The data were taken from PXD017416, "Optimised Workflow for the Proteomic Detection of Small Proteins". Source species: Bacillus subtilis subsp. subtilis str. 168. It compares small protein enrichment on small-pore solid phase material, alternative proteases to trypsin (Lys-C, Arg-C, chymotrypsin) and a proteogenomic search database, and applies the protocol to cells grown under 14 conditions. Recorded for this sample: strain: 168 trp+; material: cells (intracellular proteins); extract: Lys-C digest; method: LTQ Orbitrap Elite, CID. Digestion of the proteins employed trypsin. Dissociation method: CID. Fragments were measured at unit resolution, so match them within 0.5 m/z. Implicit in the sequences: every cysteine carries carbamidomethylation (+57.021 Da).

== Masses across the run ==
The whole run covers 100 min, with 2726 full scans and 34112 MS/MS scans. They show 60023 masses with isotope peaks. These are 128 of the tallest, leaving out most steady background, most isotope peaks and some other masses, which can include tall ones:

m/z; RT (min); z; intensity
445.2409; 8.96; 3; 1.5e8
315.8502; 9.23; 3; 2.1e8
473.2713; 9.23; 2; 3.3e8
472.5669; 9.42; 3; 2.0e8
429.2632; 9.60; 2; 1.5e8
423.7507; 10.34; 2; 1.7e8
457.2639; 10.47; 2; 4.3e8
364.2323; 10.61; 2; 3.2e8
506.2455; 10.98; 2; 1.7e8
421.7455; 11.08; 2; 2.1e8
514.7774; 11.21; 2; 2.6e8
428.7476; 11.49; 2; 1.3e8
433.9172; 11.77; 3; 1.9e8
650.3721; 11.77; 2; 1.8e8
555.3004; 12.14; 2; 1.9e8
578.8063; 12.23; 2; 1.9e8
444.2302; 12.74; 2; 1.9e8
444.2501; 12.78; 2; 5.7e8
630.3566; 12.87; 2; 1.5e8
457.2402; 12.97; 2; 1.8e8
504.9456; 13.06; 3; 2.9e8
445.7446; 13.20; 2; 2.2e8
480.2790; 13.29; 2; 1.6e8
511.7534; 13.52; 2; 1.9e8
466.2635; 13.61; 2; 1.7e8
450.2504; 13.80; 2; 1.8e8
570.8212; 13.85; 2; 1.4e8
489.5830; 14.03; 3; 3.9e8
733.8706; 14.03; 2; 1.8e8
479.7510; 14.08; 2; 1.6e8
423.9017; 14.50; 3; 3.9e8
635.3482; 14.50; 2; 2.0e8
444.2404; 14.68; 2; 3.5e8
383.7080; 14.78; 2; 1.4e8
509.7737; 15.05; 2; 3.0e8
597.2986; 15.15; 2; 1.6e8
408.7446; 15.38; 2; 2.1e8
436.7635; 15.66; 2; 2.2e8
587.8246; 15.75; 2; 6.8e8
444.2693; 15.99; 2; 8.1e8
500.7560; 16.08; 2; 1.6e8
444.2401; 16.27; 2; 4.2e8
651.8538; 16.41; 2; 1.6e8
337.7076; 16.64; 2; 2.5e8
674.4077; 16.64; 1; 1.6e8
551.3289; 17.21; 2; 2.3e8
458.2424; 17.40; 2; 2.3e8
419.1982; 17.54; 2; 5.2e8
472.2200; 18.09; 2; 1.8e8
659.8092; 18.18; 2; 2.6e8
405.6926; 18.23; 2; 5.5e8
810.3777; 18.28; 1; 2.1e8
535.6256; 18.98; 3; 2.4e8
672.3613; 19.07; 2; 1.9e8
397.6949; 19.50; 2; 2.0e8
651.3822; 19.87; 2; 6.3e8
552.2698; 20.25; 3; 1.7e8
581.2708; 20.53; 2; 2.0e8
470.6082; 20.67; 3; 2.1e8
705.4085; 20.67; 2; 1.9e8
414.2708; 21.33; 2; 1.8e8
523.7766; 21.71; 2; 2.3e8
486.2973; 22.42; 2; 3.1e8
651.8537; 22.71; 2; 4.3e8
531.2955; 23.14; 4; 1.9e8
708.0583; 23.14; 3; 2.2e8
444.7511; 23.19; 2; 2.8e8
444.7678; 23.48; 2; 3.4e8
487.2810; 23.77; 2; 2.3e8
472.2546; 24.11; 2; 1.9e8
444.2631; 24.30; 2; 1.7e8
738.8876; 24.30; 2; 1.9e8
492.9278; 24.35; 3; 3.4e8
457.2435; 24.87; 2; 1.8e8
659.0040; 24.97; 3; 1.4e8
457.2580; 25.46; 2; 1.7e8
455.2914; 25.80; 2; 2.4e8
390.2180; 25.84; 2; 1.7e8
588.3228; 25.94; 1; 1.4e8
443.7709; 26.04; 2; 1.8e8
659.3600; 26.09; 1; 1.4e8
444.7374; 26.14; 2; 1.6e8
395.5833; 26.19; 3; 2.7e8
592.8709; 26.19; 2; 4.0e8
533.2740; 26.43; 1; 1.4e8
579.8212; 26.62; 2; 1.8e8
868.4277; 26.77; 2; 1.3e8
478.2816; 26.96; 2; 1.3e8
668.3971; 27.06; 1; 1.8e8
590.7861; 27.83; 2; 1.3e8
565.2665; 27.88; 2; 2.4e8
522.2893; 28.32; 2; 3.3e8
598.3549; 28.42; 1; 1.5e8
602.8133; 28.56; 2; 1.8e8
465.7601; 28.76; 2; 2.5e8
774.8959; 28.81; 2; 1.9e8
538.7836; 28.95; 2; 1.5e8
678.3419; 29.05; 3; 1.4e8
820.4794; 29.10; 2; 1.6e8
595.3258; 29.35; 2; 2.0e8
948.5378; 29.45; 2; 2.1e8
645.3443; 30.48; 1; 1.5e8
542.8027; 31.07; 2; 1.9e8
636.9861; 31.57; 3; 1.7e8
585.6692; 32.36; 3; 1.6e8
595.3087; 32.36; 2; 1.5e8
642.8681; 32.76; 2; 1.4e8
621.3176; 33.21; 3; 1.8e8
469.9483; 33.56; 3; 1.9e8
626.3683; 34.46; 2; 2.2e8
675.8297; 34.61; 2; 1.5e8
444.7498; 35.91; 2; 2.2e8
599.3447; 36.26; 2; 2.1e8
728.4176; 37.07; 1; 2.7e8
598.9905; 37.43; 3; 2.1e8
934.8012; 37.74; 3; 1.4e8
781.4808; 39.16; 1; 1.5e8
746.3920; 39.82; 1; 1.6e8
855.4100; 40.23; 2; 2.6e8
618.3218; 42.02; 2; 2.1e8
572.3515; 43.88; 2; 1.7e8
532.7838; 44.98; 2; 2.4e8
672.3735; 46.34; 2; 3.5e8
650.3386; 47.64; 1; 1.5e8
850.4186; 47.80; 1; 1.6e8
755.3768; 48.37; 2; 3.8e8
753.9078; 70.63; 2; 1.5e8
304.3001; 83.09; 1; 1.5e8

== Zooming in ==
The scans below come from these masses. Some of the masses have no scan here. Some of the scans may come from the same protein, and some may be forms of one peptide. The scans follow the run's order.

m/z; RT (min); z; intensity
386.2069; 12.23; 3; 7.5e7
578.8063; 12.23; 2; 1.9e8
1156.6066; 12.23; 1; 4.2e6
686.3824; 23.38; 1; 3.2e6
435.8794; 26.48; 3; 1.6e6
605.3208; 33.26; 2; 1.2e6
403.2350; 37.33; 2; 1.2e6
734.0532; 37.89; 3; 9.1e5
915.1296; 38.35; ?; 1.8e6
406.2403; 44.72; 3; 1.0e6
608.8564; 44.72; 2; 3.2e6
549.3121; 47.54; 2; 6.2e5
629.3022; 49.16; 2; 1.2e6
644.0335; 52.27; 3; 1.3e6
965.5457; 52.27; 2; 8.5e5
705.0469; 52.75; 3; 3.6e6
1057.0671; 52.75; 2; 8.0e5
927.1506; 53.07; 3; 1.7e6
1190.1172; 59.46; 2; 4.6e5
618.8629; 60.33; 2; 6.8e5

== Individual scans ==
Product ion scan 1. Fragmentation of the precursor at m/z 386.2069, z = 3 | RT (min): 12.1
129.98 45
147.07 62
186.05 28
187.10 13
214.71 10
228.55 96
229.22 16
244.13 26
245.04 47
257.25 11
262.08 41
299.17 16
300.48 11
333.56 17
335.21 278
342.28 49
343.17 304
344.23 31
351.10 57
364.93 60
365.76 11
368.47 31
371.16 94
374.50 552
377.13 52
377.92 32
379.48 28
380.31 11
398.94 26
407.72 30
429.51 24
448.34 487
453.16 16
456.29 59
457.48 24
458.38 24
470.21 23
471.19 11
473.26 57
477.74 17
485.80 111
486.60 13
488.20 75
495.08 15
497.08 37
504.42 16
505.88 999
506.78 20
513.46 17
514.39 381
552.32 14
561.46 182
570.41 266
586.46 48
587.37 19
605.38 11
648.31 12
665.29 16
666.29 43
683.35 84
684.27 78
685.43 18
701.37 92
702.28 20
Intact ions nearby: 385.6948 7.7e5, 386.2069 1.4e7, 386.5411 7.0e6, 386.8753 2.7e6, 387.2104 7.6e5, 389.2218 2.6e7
Rank 1: VSVGIMYM(ox)IK, fairly confident
Source protein: DNA-directed RNA polymerase subunit beta (rpoB, P37870)
Peak assignments: y1 147.07; b5 2+ 228.55; b4 343.17; y5 2+ 351.10; y6 2+ 407.72; b5 456.29; b5 13C 457.48; y8 2+ 485.80; b9 2+ 505.88; y4 570.41; y5 701.37; y5 13C 702.28

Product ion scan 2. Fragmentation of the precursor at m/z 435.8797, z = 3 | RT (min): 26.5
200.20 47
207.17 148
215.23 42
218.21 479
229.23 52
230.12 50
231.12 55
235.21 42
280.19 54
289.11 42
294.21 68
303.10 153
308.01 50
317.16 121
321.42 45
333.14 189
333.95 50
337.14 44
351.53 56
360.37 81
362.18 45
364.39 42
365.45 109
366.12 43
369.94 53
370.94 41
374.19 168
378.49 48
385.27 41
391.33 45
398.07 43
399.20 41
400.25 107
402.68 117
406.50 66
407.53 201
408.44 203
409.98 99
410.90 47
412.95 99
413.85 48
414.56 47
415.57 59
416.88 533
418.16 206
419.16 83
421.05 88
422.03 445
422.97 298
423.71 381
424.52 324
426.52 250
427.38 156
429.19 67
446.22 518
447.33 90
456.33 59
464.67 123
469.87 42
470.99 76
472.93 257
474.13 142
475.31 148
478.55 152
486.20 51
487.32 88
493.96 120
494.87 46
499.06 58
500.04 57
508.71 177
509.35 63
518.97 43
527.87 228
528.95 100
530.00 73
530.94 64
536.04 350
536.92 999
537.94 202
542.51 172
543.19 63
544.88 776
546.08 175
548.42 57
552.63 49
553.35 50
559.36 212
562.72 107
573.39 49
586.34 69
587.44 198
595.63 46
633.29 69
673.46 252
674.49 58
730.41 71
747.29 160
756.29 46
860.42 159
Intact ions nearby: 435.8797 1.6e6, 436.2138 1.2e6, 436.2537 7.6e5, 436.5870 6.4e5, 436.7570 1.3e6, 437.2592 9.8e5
Rank 1: CSHTFNLLDAK, confident
Source protein: Glycine--tRNA ligase alpha subunit (glyQ, P54380)
Peak assignments: y2-H2O 200.20; y2 218.21; y5 2+ 280.19; b5 2+ 317.16; y3 333.14; b6 2+ 374.19; y4 446.22; y4 13C 447.33; b4 486.20; b8 2+ 487.32; b9 2+ 544.88; y5 559.36; y10 2+ 573.39; b5 633.29; y6 673.46; y6 13C 674.49; b6 747.29; b7 860.42

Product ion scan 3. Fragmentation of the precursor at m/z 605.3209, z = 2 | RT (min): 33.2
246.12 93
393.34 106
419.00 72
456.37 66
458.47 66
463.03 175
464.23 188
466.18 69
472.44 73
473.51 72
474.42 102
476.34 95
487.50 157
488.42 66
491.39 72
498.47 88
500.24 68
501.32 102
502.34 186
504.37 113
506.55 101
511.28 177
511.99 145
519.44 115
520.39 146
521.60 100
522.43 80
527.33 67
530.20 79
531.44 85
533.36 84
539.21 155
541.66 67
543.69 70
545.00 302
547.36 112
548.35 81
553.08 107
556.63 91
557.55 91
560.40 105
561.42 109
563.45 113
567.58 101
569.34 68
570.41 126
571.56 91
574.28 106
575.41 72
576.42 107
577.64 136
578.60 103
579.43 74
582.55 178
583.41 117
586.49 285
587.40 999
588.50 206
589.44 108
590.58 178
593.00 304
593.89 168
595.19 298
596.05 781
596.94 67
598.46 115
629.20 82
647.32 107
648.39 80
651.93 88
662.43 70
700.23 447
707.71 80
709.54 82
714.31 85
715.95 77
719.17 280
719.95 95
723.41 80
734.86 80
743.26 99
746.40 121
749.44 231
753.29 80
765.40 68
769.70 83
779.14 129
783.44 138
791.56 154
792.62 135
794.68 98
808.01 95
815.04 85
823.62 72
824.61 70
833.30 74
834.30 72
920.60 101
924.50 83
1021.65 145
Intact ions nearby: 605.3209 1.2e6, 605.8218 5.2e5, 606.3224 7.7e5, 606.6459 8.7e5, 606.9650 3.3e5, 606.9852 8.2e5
Rank 1: STTEEVVAFVK, confident
Source protein: Phosphoenolpyruvate-protein phosphotransferase (ptsI, P08838)
Peak assignments: y2 246.12; y3 393.34; y4 464.23; b5-H2O 530.20; y5 563.45; p-H2O 2+ 596.05; b6 647.32; y6 662.43; b7 746.40; y7 791.56; y8 920.60; y9 1021.65

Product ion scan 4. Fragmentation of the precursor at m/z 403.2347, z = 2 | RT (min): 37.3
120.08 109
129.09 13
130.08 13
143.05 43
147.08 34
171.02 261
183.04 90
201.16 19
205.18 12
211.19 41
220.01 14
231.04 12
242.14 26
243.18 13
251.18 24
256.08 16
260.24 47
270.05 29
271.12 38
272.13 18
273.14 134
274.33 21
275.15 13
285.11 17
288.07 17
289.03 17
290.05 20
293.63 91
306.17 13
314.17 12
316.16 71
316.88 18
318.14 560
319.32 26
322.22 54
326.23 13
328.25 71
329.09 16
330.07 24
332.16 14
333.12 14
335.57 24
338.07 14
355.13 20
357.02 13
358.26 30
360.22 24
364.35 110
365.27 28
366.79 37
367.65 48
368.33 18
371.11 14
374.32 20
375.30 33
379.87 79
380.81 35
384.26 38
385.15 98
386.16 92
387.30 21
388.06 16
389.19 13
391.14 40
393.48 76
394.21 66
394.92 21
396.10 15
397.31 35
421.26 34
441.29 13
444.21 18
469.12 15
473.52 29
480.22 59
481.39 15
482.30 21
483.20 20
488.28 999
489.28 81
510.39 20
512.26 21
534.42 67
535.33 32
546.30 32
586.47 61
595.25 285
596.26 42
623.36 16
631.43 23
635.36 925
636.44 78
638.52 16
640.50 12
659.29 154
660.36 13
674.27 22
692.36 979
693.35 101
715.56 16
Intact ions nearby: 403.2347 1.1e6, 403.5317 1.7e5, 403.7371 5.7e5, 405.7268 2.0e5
Rank 1: LGFPMLK, confident
Source protein: Glycine--tRNA ligase alpha subunit (glyQ, P54380)
Peak assignments: imm F 120.08; a2 143.05; y1 147.08; b2 171.02; y2-H2O 242.14; y2 260.24; b3 318.14; y3 391.14; y4 488.28; y4 13C 489.28; b5 546.30; y5 635.36; y5 13C 636.44; b6 659.29; b6 13C 660.36; y6 692.36; y6 13C 693.35

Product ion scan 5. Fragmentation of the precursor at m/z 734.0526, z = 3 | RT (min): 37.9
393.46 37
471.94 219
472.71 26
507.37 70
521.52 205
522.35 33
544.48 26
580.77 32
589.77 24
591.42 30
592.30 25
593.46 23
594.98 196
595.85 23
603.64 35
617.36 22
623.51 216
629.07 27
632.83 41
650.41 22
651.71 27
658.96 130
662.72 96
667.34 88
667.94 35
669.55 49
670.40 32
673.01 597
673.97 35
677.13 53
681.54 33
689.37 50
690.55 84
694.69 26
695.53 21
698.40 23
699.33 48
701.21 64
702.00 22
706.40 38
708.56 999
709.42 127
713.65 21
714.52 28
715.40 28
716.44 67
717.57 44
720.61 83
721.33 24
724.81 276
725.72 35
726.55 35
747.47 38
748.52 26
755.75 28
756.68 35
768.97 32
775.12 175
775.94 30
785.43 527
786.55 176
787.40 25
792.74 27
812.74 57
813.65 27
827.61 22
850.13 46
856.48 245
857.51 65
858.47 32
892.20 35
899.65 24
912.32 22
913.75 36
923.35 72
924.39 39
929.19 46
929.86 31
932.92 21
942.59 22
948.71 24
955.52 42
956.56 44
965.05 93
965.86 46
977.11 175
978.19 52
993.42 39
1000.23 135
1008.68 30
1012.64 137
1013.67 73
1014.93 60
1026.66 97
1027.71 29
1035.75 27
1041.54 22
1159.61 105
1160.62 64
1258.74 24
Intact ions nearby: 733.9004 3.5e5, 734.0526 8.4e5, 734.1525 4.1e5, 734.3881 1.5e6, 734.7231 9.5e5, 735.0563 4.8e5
Rank 1: SRYGLIHDVFGVAPADQNIK, confident
Source protein: Petrobactin-binding protein YclQ (yclQ, P94421)
Peak assignments: b8 2+ 471.94; b9 2+ 521.52; b10 2+ 594.98; y5 617.36; b11 2+ 623.51; b12 2+ 673.01; b6 690.55; b13 2+ 708.56; y7 785.43; y7 13C 786.55; y8 856.48; y8 13C 857.51; b8 942.59; y9 955.52; y10 1012.64; y10 13C 1013.67; b9 1041.54; y11 1159.61; y11 13C 1160.62; y12 1258.74

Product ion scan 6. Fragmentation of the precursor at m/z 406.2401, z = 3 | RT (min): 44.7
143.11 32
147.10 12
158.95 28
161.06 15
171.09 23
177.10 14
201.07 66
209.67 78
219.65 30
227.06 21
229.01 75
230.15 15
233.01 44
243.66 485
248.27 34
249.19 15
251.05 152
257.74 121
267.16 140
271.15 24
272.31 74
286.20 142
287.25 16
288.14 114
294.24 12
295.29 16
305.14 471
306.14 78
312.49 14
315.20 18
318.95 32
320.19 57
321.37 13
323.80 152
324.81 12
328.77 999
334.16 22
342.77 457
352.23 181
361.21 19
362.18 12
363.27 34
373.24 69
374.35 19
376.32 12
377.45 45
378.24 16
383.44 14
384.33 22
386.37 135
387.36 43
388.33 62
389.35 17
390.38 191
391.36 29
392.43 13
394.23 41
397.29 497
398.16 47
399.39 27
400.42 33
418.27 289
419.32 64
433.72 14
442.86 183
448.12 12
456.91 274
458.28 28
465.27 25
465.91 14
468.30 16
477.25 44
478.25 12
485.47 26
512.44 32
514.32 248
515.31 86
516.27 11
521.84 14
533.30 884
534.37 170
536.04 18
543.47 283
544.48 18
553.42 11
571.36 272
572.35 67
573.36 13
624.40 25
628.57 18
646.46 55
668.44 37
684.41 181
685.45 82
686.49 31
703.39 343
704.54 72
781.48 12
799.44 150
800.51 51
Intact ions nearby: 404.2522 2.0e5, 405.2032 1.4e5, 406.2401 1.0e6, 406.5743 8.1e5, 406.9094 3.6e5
Rank 1: MRILGLDLGTK, confident
Source protein: Putative pre-16S rRNA nuclease (yrrK, O34634)
Peak assignments: y2 248.27; b4 2+ 257.74; y5 2+ 267.16; b2-NH3 271.15; b5 2+ 286.20; b2 288.14; y3 305.14; y6 2+ 323.80; b6 2+ 342.77; y7 2+ 352.23; a3 373.24; y4 418.27; y4 13C 419.32; b8 2+ 456.91; y9 2+ 465.27; b9 2+ 485.47; b4 514.32; b4 13C 515.31; y5 533.30; y5 13C 534.37; y10 2+ 543.47; b5 571.36; b5 13C 572.35; y6 646.46; b6 684.41; b6 13C 685.45; y7 703.39; y7 13C 704.54; b7 799.44; b7 13C 800.51

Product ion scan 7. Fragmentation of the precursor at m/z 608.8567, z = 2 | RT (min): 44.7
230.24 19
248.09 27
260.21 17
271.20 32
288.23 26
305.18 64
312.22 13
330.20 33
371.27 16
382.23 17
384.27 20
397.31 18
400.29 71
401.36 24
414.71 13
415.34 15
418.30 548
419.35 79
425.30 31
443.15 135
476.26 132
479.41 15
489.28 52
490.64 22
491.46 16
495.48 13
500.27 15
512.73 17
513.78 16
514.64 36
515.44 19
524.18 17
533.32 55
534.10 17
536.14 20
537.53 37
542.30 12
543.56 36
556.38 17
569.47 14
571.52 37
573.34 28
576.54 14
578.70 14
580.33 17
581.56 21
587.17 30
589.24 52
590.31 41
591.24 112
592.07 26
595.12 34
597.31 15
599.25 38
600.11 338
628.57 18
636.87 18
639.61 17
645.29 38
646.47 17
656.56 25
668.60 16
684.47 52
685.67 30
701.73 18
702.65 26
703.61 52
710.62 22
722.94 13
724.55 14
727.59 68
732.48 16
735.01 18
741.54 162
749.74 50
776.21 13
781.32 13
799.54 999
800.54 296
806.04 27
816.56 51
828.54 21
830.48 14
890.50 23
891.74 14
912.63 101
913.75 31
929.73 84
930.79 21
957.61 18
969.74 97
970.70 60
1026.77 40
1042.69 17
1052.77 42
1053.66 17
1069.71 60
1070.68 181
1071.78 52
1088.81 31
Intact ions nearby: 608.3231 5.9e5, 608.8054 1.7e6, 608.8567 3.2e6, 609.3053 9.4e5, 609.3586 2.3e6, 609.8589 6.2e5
Same neutral mass as scan 6, at another charge and at about the same time. The peaks in common include scan 6's b5, b6, b7, y2, y3, y4, y5 and y7.
Rank 1: MRILGLDLGTK, confident
Source protein: Putative pre-16S rRNA nuclease (yrrK, O34634)
Peak assignments: y2 248.09; b2-NH3 271.20; y3 305.18; b3-NH3 384.27; y4 418.30; y4 13C 419.35; y5 533.32; b5 571.52; p-H2O 2+ 600.11; b6 684.47; y7 703.61; b7 799.54; b7 13C 800.54; y8 816.56; b8 912.63; b8 13C 913.75; y9 929.73; y9 13C 930.79; b9 969.74; b9 13C 970.70; b10 1070.68; b10 13C 1071.78

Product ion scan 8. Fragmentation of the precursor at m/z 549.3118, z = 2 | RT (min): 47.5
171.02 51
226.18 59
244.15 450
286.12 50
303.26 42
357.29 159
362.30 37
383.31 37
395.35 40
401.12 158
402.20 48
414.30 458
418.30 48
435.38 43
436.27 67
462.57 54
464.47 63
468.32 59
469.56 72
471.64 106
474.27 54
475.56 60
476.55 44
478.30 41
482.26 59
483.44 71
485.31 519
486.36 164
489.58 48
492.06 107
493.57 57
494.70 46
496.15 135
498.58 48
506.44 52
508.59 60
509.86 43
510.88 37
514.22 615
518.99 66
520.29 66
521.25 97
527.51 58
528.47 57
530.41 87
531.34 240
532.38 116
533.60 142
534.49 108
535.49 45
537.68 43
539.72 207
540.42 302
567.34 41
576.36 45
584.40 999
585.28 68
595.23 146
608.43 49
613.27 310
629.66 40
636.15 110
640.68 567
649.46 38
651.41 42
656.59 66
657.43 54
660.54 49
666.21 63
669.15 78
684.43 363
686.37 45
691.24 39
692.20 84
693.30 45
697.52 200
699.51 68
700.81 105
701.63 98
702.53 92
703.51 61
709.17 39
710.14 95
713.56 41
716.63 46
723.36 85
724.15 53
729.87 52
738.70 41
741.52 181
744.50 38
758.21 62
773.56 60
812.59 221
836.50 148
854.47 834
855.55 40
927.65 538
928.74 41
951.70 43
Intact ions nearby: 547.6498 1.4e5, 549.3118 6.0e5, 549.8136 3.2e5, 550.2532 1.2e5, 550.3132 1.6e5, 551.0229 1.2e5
Rank 1: GLDDIVAGLPK, confident
Source protein: Petrobactin-binding protein YclQ (yclQ, P94421)
Peak assignments: y2-H2O 226.18; y2 244.15; b3 286.12; y3 357.29; b4 401.12; b4 13C 402.20; y4 414.30; y5-NH3 468.32; y5 485.31; y5 13C 486.36; b5 514.22; p-H2O 2+ 540.42; y6-NH3 567.34; y6 584.40; y6 13C 585.28; b6 613.27; b7 684.43; y7 697.52; b8-H2O 723.36; b8 741.52; y8 812.59; b9-H2O 836.50; b9 854.47; b9 13C 855.55; y9 927.65; y9 13C 928.74

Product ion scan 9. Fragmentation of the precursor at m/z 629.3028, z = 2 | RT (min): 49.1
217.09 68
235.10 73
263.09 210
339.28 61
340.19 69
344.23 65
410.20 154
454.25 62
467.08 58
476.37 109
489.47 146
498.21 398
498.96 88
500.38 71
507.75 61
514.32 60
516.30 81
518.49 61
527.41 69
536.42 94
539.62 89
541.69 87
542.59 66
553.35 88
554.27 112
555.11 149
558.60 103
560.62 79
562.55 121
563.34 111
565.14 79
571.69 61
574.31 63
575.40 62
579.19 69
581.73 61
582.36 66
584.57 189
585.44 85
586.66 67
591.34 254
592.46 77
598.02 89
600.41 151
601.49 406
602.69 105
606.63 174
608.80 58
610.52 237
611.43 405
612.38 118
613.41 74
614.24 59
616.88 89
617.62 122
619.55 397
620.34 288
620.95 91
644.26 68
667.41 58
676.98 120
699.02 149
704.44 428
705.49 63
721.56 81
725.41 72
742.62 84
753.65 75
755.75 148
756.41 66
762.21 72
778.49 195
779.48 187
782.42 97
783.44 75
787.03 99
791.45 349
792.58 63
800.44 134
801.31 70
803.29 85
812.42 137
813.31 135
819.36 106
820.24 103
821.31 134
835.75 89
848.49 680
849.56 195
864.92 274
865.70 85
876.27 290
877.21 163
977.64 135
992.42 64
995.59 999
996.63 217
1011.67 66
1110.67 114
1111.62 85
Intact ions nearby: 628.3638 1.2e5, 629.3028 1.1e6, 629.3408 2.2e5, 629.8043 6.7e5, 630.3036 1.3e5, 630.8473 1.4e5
Rank 1: FDFGSLDTLDK, confident
Source protein: Petrobactin-binding protein YclQ (yclQ, P94421)
Peak assignments: a2 235.10; b2 263.09; b3 410.20; y4 476.37; y9 2+ 498.21; b5 554.27; y5-NH3 574.31; y5 591.34; y5 13C 592.46; b6 667.41; y6 704.44; y6 13C 705.49; b7 782.42; y7 791.45; y7 13C 792.58; y8 848.49; y8 13C 849.56; y9 995.59; y9 13C 996.63; y10 1110.67

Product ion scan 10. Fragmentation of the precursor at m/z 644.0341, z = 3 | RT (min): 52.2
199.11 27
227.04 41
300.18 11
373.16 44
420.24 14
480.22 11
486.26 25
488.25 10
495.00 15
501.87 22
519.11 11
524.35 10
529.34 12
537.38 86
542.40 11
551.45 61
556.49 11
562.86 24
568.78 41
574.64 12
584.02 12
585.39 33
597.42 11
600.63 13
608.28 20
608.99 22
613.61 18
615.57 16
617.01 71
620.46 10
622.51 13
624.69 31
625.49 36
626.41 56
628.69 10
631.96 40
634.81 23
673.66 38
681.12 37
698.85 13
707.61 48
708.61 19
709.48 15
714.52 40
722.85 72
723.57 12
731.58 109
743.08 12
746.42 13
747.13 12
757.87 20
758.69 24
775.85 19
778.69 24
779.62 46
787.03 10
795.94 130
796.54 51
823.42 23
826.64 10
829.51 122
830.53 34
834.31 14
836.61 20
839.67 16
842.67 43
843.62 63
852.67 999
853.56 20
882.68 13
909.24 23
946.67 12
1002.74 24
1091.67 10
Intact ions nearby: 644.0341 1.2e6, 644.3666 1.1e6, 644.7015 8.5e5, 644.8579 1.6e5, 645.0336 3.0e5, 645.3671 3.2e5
Rank 1: LILETIRYVDEVIPEK, confident
Source protein: Glycerol-3-phosphate cytidylyltransferase (tagD, P27623)
Peak assignments: a2 199.11; b2 227.04; y3 373.16; y4 486.26; b8 2+ 501.87; y9-H2O 2+ 537.38; b9 2+ 551.45; y5 585.39; b10 2+ 608.99; b11 2+ 673.66; y11 2+ 681.12; y6 714.52; y12 2+ 731.58; b13 2+ 779.62; y13 2+ 795.94; y7 829.51; y7 13C 830.53; y14 2+ 852.67; y15 2+ 909.24; b8 1002.74

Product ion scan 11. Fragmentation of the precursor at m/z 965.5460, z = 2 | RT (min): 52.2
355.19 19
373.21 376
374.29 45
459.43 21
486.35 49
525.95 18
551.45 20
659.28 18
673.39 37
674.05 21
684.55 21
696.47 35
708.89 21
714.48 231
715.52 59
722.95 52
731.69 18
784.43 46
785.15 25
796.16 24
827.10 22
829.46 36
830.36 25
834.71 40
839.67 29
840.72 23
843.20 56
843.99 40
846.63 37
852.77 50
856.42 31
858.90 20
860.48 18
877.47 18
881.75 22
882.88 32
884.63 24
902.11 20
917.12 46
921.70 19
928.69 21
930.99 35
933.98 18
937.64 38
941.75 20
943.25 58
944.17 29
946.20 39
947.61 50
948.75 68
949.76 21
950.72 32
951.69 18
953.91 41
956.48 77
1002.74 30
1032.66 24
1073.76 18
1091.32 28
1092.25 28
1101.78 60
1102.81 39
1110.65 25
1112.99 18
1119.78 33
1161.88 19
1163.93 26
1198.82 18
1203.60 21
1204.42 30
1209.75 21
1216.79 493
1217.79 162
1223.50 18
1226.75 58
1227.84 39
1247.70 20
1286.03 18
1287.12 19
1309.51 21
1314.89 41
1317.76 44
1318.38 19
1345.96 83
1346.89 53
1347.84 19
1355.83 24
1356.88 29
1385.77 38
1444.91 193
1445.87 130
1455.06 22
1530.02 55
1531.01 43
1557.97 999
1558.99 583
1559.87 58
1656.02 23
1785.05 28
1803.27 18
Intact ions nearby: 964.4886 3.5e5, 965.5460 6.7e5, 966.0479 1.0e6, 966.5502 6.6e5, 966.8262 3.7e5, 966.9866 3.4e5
The same neutral mass as scan 10, at another charge and at about the same time. Shared peaks include scan 10's b8, y3, y4, y6 and y7.
Rank 1: LILETIRYVDEVIPEK, confident
Source protein: Glycerol-3-phosphate cytidylyltransferase (tagD, P27623)
Peak assignments: y3 373.21; y3 13C 374.29; y4 486.35; y6-H2O 696.47; y6 714.48; y6 13C 715.52; y7 829.46; y7 13C 830.36; b7 839.67; y8 928.69; b8 1002.74; b9 1101.78; b9 13C 1102.81; b10 1216.79; b10 13C 1217.79; b11 1345.96; b11 13C 1346.89; b12 1444.91; b12 13C 1445.87; a13 1530.02; b13 1557.97; b13 13C 1558.99

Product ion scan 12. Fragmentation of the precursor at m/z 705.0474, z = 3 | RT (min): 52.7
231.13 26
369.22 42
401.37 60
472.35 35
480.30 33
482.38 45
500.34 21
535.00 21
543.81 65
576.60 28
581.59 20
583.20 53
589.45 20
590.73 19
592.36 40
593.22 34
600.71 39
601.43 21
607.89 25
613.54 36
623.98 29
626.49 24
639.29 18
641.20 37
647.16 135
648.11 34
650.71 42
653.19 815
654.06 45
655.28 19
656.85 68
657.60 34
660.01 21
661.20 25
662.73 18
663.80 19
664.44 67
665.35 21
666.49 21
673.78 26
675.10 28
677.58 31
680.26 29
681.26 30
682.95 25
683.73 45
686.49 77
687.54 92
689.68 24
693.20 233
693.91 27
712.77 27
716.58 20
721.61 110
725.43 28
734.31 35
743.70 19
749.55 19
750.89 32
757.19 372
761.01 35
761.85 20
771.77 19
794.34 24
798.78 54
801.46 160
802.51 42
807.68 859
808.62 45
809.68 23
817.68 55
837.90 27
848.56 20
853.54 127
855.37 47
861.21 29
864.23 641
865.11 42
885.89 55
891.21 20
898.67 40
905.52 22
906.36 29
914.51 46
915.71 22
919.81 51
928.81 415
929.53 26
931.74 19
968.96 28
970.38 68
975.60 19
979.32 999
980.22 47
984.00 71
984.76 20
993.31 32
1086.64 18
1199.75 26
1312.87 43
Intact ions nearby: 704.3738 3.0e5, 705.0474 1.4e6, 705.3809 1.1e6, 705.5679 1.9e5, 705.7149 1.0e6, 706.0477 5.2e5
Rank 1: GVTELTAEERLLHAIFGEK, confident
Source protein: DNA-directed RNA polymerase subunit beta (rpoB, P37870)
Peak assignments: y4 480.30; b5 500.34; b6 601.43; y17 3+ 653.19; y6 664.44; y6 13C 665.35; y12 2+ 721.61; y13 2+ 757.19; y7 or b8 801.46; y14 2+ 807.68; y15 2+ 864.23; y8 914.51; y8 13C 915.71; y16 2+ 928.81; y17 2+ 979.32; b10 1086.64; b11 1199.75

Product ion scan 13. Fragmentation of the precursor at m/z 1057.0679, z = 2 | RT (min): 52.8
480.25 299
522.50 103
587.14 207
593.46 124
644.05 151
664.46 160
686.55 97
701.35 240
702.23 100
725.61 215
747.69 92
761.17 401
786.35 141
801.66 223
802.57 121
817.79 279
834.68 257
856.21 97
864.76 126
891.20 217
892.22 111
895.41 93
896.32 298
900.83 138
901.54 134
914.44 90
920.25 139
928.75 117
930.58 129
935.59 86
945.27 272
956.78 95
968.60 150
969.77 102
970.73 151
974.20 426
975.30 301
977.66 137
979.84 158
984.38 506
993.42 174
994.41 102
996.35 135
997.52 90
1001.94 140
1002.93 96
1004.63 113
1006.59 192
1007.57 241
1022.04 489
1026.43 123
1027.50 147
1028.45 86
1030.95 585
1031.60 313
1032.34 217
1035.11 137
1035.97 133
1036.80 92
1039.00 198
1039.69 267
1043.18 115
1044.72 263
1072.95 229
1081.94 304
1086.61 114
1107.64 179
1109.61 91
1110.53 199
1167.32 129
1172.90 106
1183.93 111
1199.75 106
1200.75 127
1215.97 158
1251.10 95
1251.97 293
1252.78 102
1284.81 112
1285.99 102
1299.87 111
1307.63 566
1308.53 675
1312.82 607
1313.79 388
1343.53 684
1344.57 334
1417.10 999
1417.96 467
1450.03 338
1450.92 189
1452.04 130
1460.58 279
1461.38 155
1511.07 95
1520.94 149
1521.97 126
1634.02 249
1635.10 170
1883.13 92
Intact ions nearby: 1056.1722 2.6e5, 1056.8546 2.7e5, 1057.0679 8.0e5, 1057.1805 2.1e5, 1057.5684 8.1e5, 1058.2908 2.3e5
Same neutral mass as scan 12, in a different charge state and at about the same time. Shared peaks include that scan's b10, b11, y4, y6, y8 and y16 2+.
Rank 1: GVTELTAEERLLHAIFGEK, confident
Source protein: DNA-directed RNA polymerase subunit beta (rpoB, P37870)
Peak assignments: y4 480.25; y5 593.46; y6 664.46; b14 2+ 761.17; y7 or b8 801.66; y8 914.44; y16 2+ 928.75; b9 930.58; b18 2+ 984.38; y9 1027.50; y9 13C 1028.45; b10 1086.61; y10 1183.93; b11 1199.75; y11 1312.82; y11 13C 1313.79; b13 1450.03; b13 13C 1450.92; b14 1520.94; b14 13C 1521.97; b15 1634.02; b15 13C 1635.10

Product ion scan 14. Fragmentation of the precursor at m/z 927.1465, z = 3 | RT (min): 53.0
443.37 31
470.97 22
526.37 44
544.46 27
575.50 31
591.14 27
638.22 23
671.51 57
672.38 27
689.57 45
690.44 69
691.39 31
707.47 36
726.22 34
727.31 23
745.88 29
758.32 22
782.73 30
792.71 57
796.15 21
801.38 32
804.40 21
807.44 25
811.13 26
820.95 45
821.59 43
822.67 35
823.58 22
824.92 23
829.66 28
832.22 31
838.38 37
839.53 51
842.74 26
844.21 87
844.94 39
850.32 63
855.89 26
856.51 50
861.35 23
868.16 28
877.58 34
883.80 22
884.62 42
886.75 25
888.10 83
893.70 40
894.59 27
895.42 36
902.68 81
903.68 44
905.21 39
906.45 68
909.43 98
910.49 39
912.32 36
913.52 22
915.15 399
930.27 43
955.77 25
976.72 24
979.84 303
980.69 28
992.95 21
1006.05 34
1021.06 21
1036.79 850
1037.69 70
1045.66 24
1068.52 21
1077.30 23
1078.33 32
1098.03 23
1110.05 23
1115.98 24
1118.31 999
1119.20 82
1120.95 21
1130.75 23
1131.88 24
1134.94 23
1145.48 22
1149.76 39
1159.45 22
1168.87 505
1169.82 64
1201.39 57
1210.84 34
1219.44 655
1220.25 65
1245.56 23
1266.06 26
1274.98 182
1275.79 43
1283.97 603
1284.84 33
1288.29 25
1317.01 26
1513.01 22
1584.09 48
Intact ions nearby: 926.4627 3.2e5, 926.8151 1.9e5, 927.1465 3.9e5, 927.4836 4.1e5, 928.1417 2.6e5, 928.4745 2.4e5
Rank 1: VLETTYN(deam)VPVVLWDERLTTMAAEK, tentative
Source protein: Putative pre-16S rRNA nuclease (yrrK, O34634), if the peptide is right
Peak assignments: b4 443.37; b6 707.47; y23-H2O 3+ 888.10; y17 2+ 979.84; y18 2+ 1036.79; y19 2+ 1118.31; y20 2+ 1168.87; y21 2+ 1219.44; y22-H2O 2+ 1274.98; y22 2+ 1283.97

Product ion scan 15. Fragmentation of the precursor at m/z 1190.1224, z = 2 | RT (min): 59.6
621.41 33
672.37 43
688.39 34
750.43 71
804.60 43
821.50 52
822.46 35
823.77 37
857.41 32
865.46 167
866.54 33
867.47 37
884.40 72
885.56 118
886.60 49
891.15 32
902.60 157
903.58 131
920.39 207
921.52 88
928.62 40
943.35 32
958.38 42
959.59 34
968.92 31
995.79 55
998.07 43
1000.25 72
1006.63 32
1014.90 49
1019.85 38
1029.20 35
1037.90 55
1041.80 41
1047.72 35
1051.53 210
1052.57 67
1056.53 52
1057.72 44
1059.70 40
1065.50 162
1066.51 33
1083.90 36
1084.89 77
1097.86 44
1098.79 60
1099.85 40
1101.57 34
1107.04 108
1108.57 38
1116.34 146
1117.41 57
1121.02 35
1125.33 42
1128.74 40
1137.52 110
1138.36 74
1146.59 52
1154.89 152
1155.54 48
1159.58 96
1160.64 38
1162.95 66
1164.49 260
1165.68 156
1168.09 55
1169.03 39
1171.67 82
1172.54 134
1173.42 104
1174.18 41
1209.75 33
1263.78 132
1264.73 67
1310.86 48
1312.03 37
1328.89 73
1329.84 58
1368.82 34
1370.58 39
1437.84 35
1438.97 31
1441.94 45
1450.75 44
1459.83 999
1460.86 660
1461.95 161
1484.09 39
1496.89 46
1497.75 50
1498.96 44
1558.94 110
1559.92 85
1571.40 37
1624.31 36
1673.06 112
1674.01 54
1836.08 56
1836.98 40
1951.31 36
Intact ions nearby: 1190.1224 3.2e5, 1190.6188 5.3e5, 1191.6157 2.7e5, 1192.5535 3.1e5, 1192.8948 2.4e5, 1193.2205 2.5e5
Rank 1: VLETTYNVPVVLWDERLTTM, confident
Source protein: Putative pre-16S rRNA nuclease (yrrK, O34634)
Peak assignments: y5 621.41; y6 750.43; b7 821.50; b7 13C 822.46; y7 865.46; y7 13C 866.54; b8-H2O 902.60; b8 920.39; b8 13C 921.52; y8 1051.53; y8 13C 1052.57; y9-H2O 1146.59; y9 1164.49; y9 13C 1165.68; y10 1263.78; y10 13C 1264.73; b12-H2O 1310.86; b12-H2O 13C 1312.03; b12 1328.89; b12 13C 1329.84; y12-H2O 1441.94; y12 1459.83; y12 13C 1460.86; b13-H2O 1496.89; b13-NH3 1497.75; y13 1558.94; y13 13C 1559.92; y14 1673.06; y14 13C 1674.01; y15 1836.08; y15 13C 1836.98

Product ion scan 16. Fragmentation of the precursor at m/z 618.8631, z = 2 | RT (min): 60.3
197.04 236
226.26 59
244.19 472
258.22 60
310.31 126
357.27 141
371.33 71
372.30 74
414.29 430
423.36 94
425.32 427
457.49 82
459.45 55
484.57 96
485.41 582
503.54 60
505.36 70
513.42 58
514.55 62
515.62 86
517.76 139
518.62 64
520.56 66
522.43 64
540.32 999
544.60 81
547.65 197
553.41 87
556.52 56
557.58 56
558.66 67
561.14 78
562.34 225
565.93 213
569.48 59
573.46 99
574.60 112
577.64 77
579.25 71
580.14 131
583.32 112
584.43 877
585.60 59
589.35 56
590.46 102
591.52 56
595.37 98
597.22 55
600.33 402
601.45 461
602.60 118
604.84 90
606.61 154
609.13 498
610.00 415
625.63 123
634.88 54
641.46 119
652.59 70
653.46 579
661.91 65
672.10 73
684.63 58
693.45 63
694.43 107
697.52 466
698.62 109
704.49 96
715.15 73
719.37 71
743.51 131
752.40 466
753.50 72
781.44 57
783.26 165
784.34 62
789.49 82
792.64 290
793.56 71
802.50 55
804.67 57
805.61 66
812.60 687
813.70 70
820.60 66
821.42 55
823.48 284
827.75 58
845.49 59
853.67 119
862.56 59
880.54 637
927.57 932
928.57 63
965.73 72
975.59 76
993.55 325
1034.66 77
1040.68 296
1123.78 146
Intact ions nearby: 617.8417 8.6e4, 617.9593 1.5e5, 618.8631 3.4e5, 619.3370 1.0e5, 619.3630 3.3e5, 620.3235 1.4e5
Rank 1: none found

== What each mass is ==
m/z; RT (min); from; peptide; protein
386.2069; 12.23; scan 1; VSVGIMYM(ox)IK; rpoB
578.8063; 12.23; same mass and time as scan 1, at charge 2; VSVGIMYM(ox)IK; rpoB
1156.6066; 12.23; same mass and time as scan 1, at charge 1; VSVGIMYM(ox)IK; rpoB
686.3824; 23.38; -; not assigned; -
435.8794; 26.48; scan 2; CSHTFNLLDAK; glyQ
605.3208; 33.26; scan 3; STTEEVVAFVK; ptsI
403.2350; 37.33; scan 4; LGFPMLK; glyQ
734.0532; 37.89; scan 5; SRYGLIHDVFGVAPADQNIK; yclQ
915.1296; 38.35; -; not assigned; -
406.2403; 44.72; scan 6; MRILGLDLGTK; yrrK
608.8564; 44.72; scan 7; MRILGLDLGTK; yrrK
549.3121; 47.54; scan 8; GLDDIVAGLPK; yclQ
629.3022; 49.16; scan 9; FDFGSLDTLDK; yclQ
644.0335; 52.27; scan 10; LILETIRYVDEVIPEK; tagD
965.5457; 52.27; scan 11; LILETIRYVDEVIPEK; tagD
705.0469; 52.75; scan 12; GVTELTAEERLLHAIFGEK; rpoB
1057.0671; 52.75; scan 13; GVTELTAEERLLHAIFGEK; rpoB
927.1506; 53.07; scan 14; VLETTYN(deam)VPVVLWDERLTTMAAEK (uncertain); yrrK, if the peptide is right
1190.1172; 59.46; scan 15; VLETTYNVPVVLWDERLTTM; yrrK
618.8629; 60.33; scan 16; not assigned; -

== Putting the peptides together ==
- Scans 1, 12 and 13: 2 peptides of DNA-directed RNA polymerase subunit beta (rpoB, P37870). These scans cover residues 850-868 and 1030-1039 of its 1193 residues.
- Scans 2 and 4: 2 peptides of Glycine--tRNA ligase alpha subunit (glyQ, P54380). These scans cover residues 239-249 and 282-288 of its 295 residues.
- Scans 5, 8 and 9: 3 peptides of Petrobactin-binding protein YclQ (yclQ, P94421). These scans cover residues 60-70, 72-82 and 211-230 of its 317 residues.
- Scans 6, 7 and 15: 2 peptides of Putative pre-16S rRNA nuclease (yrrK, O34634). These scans cover residues 1-11 and 82-101 of its 138 residues. Scan 14 may belong here too.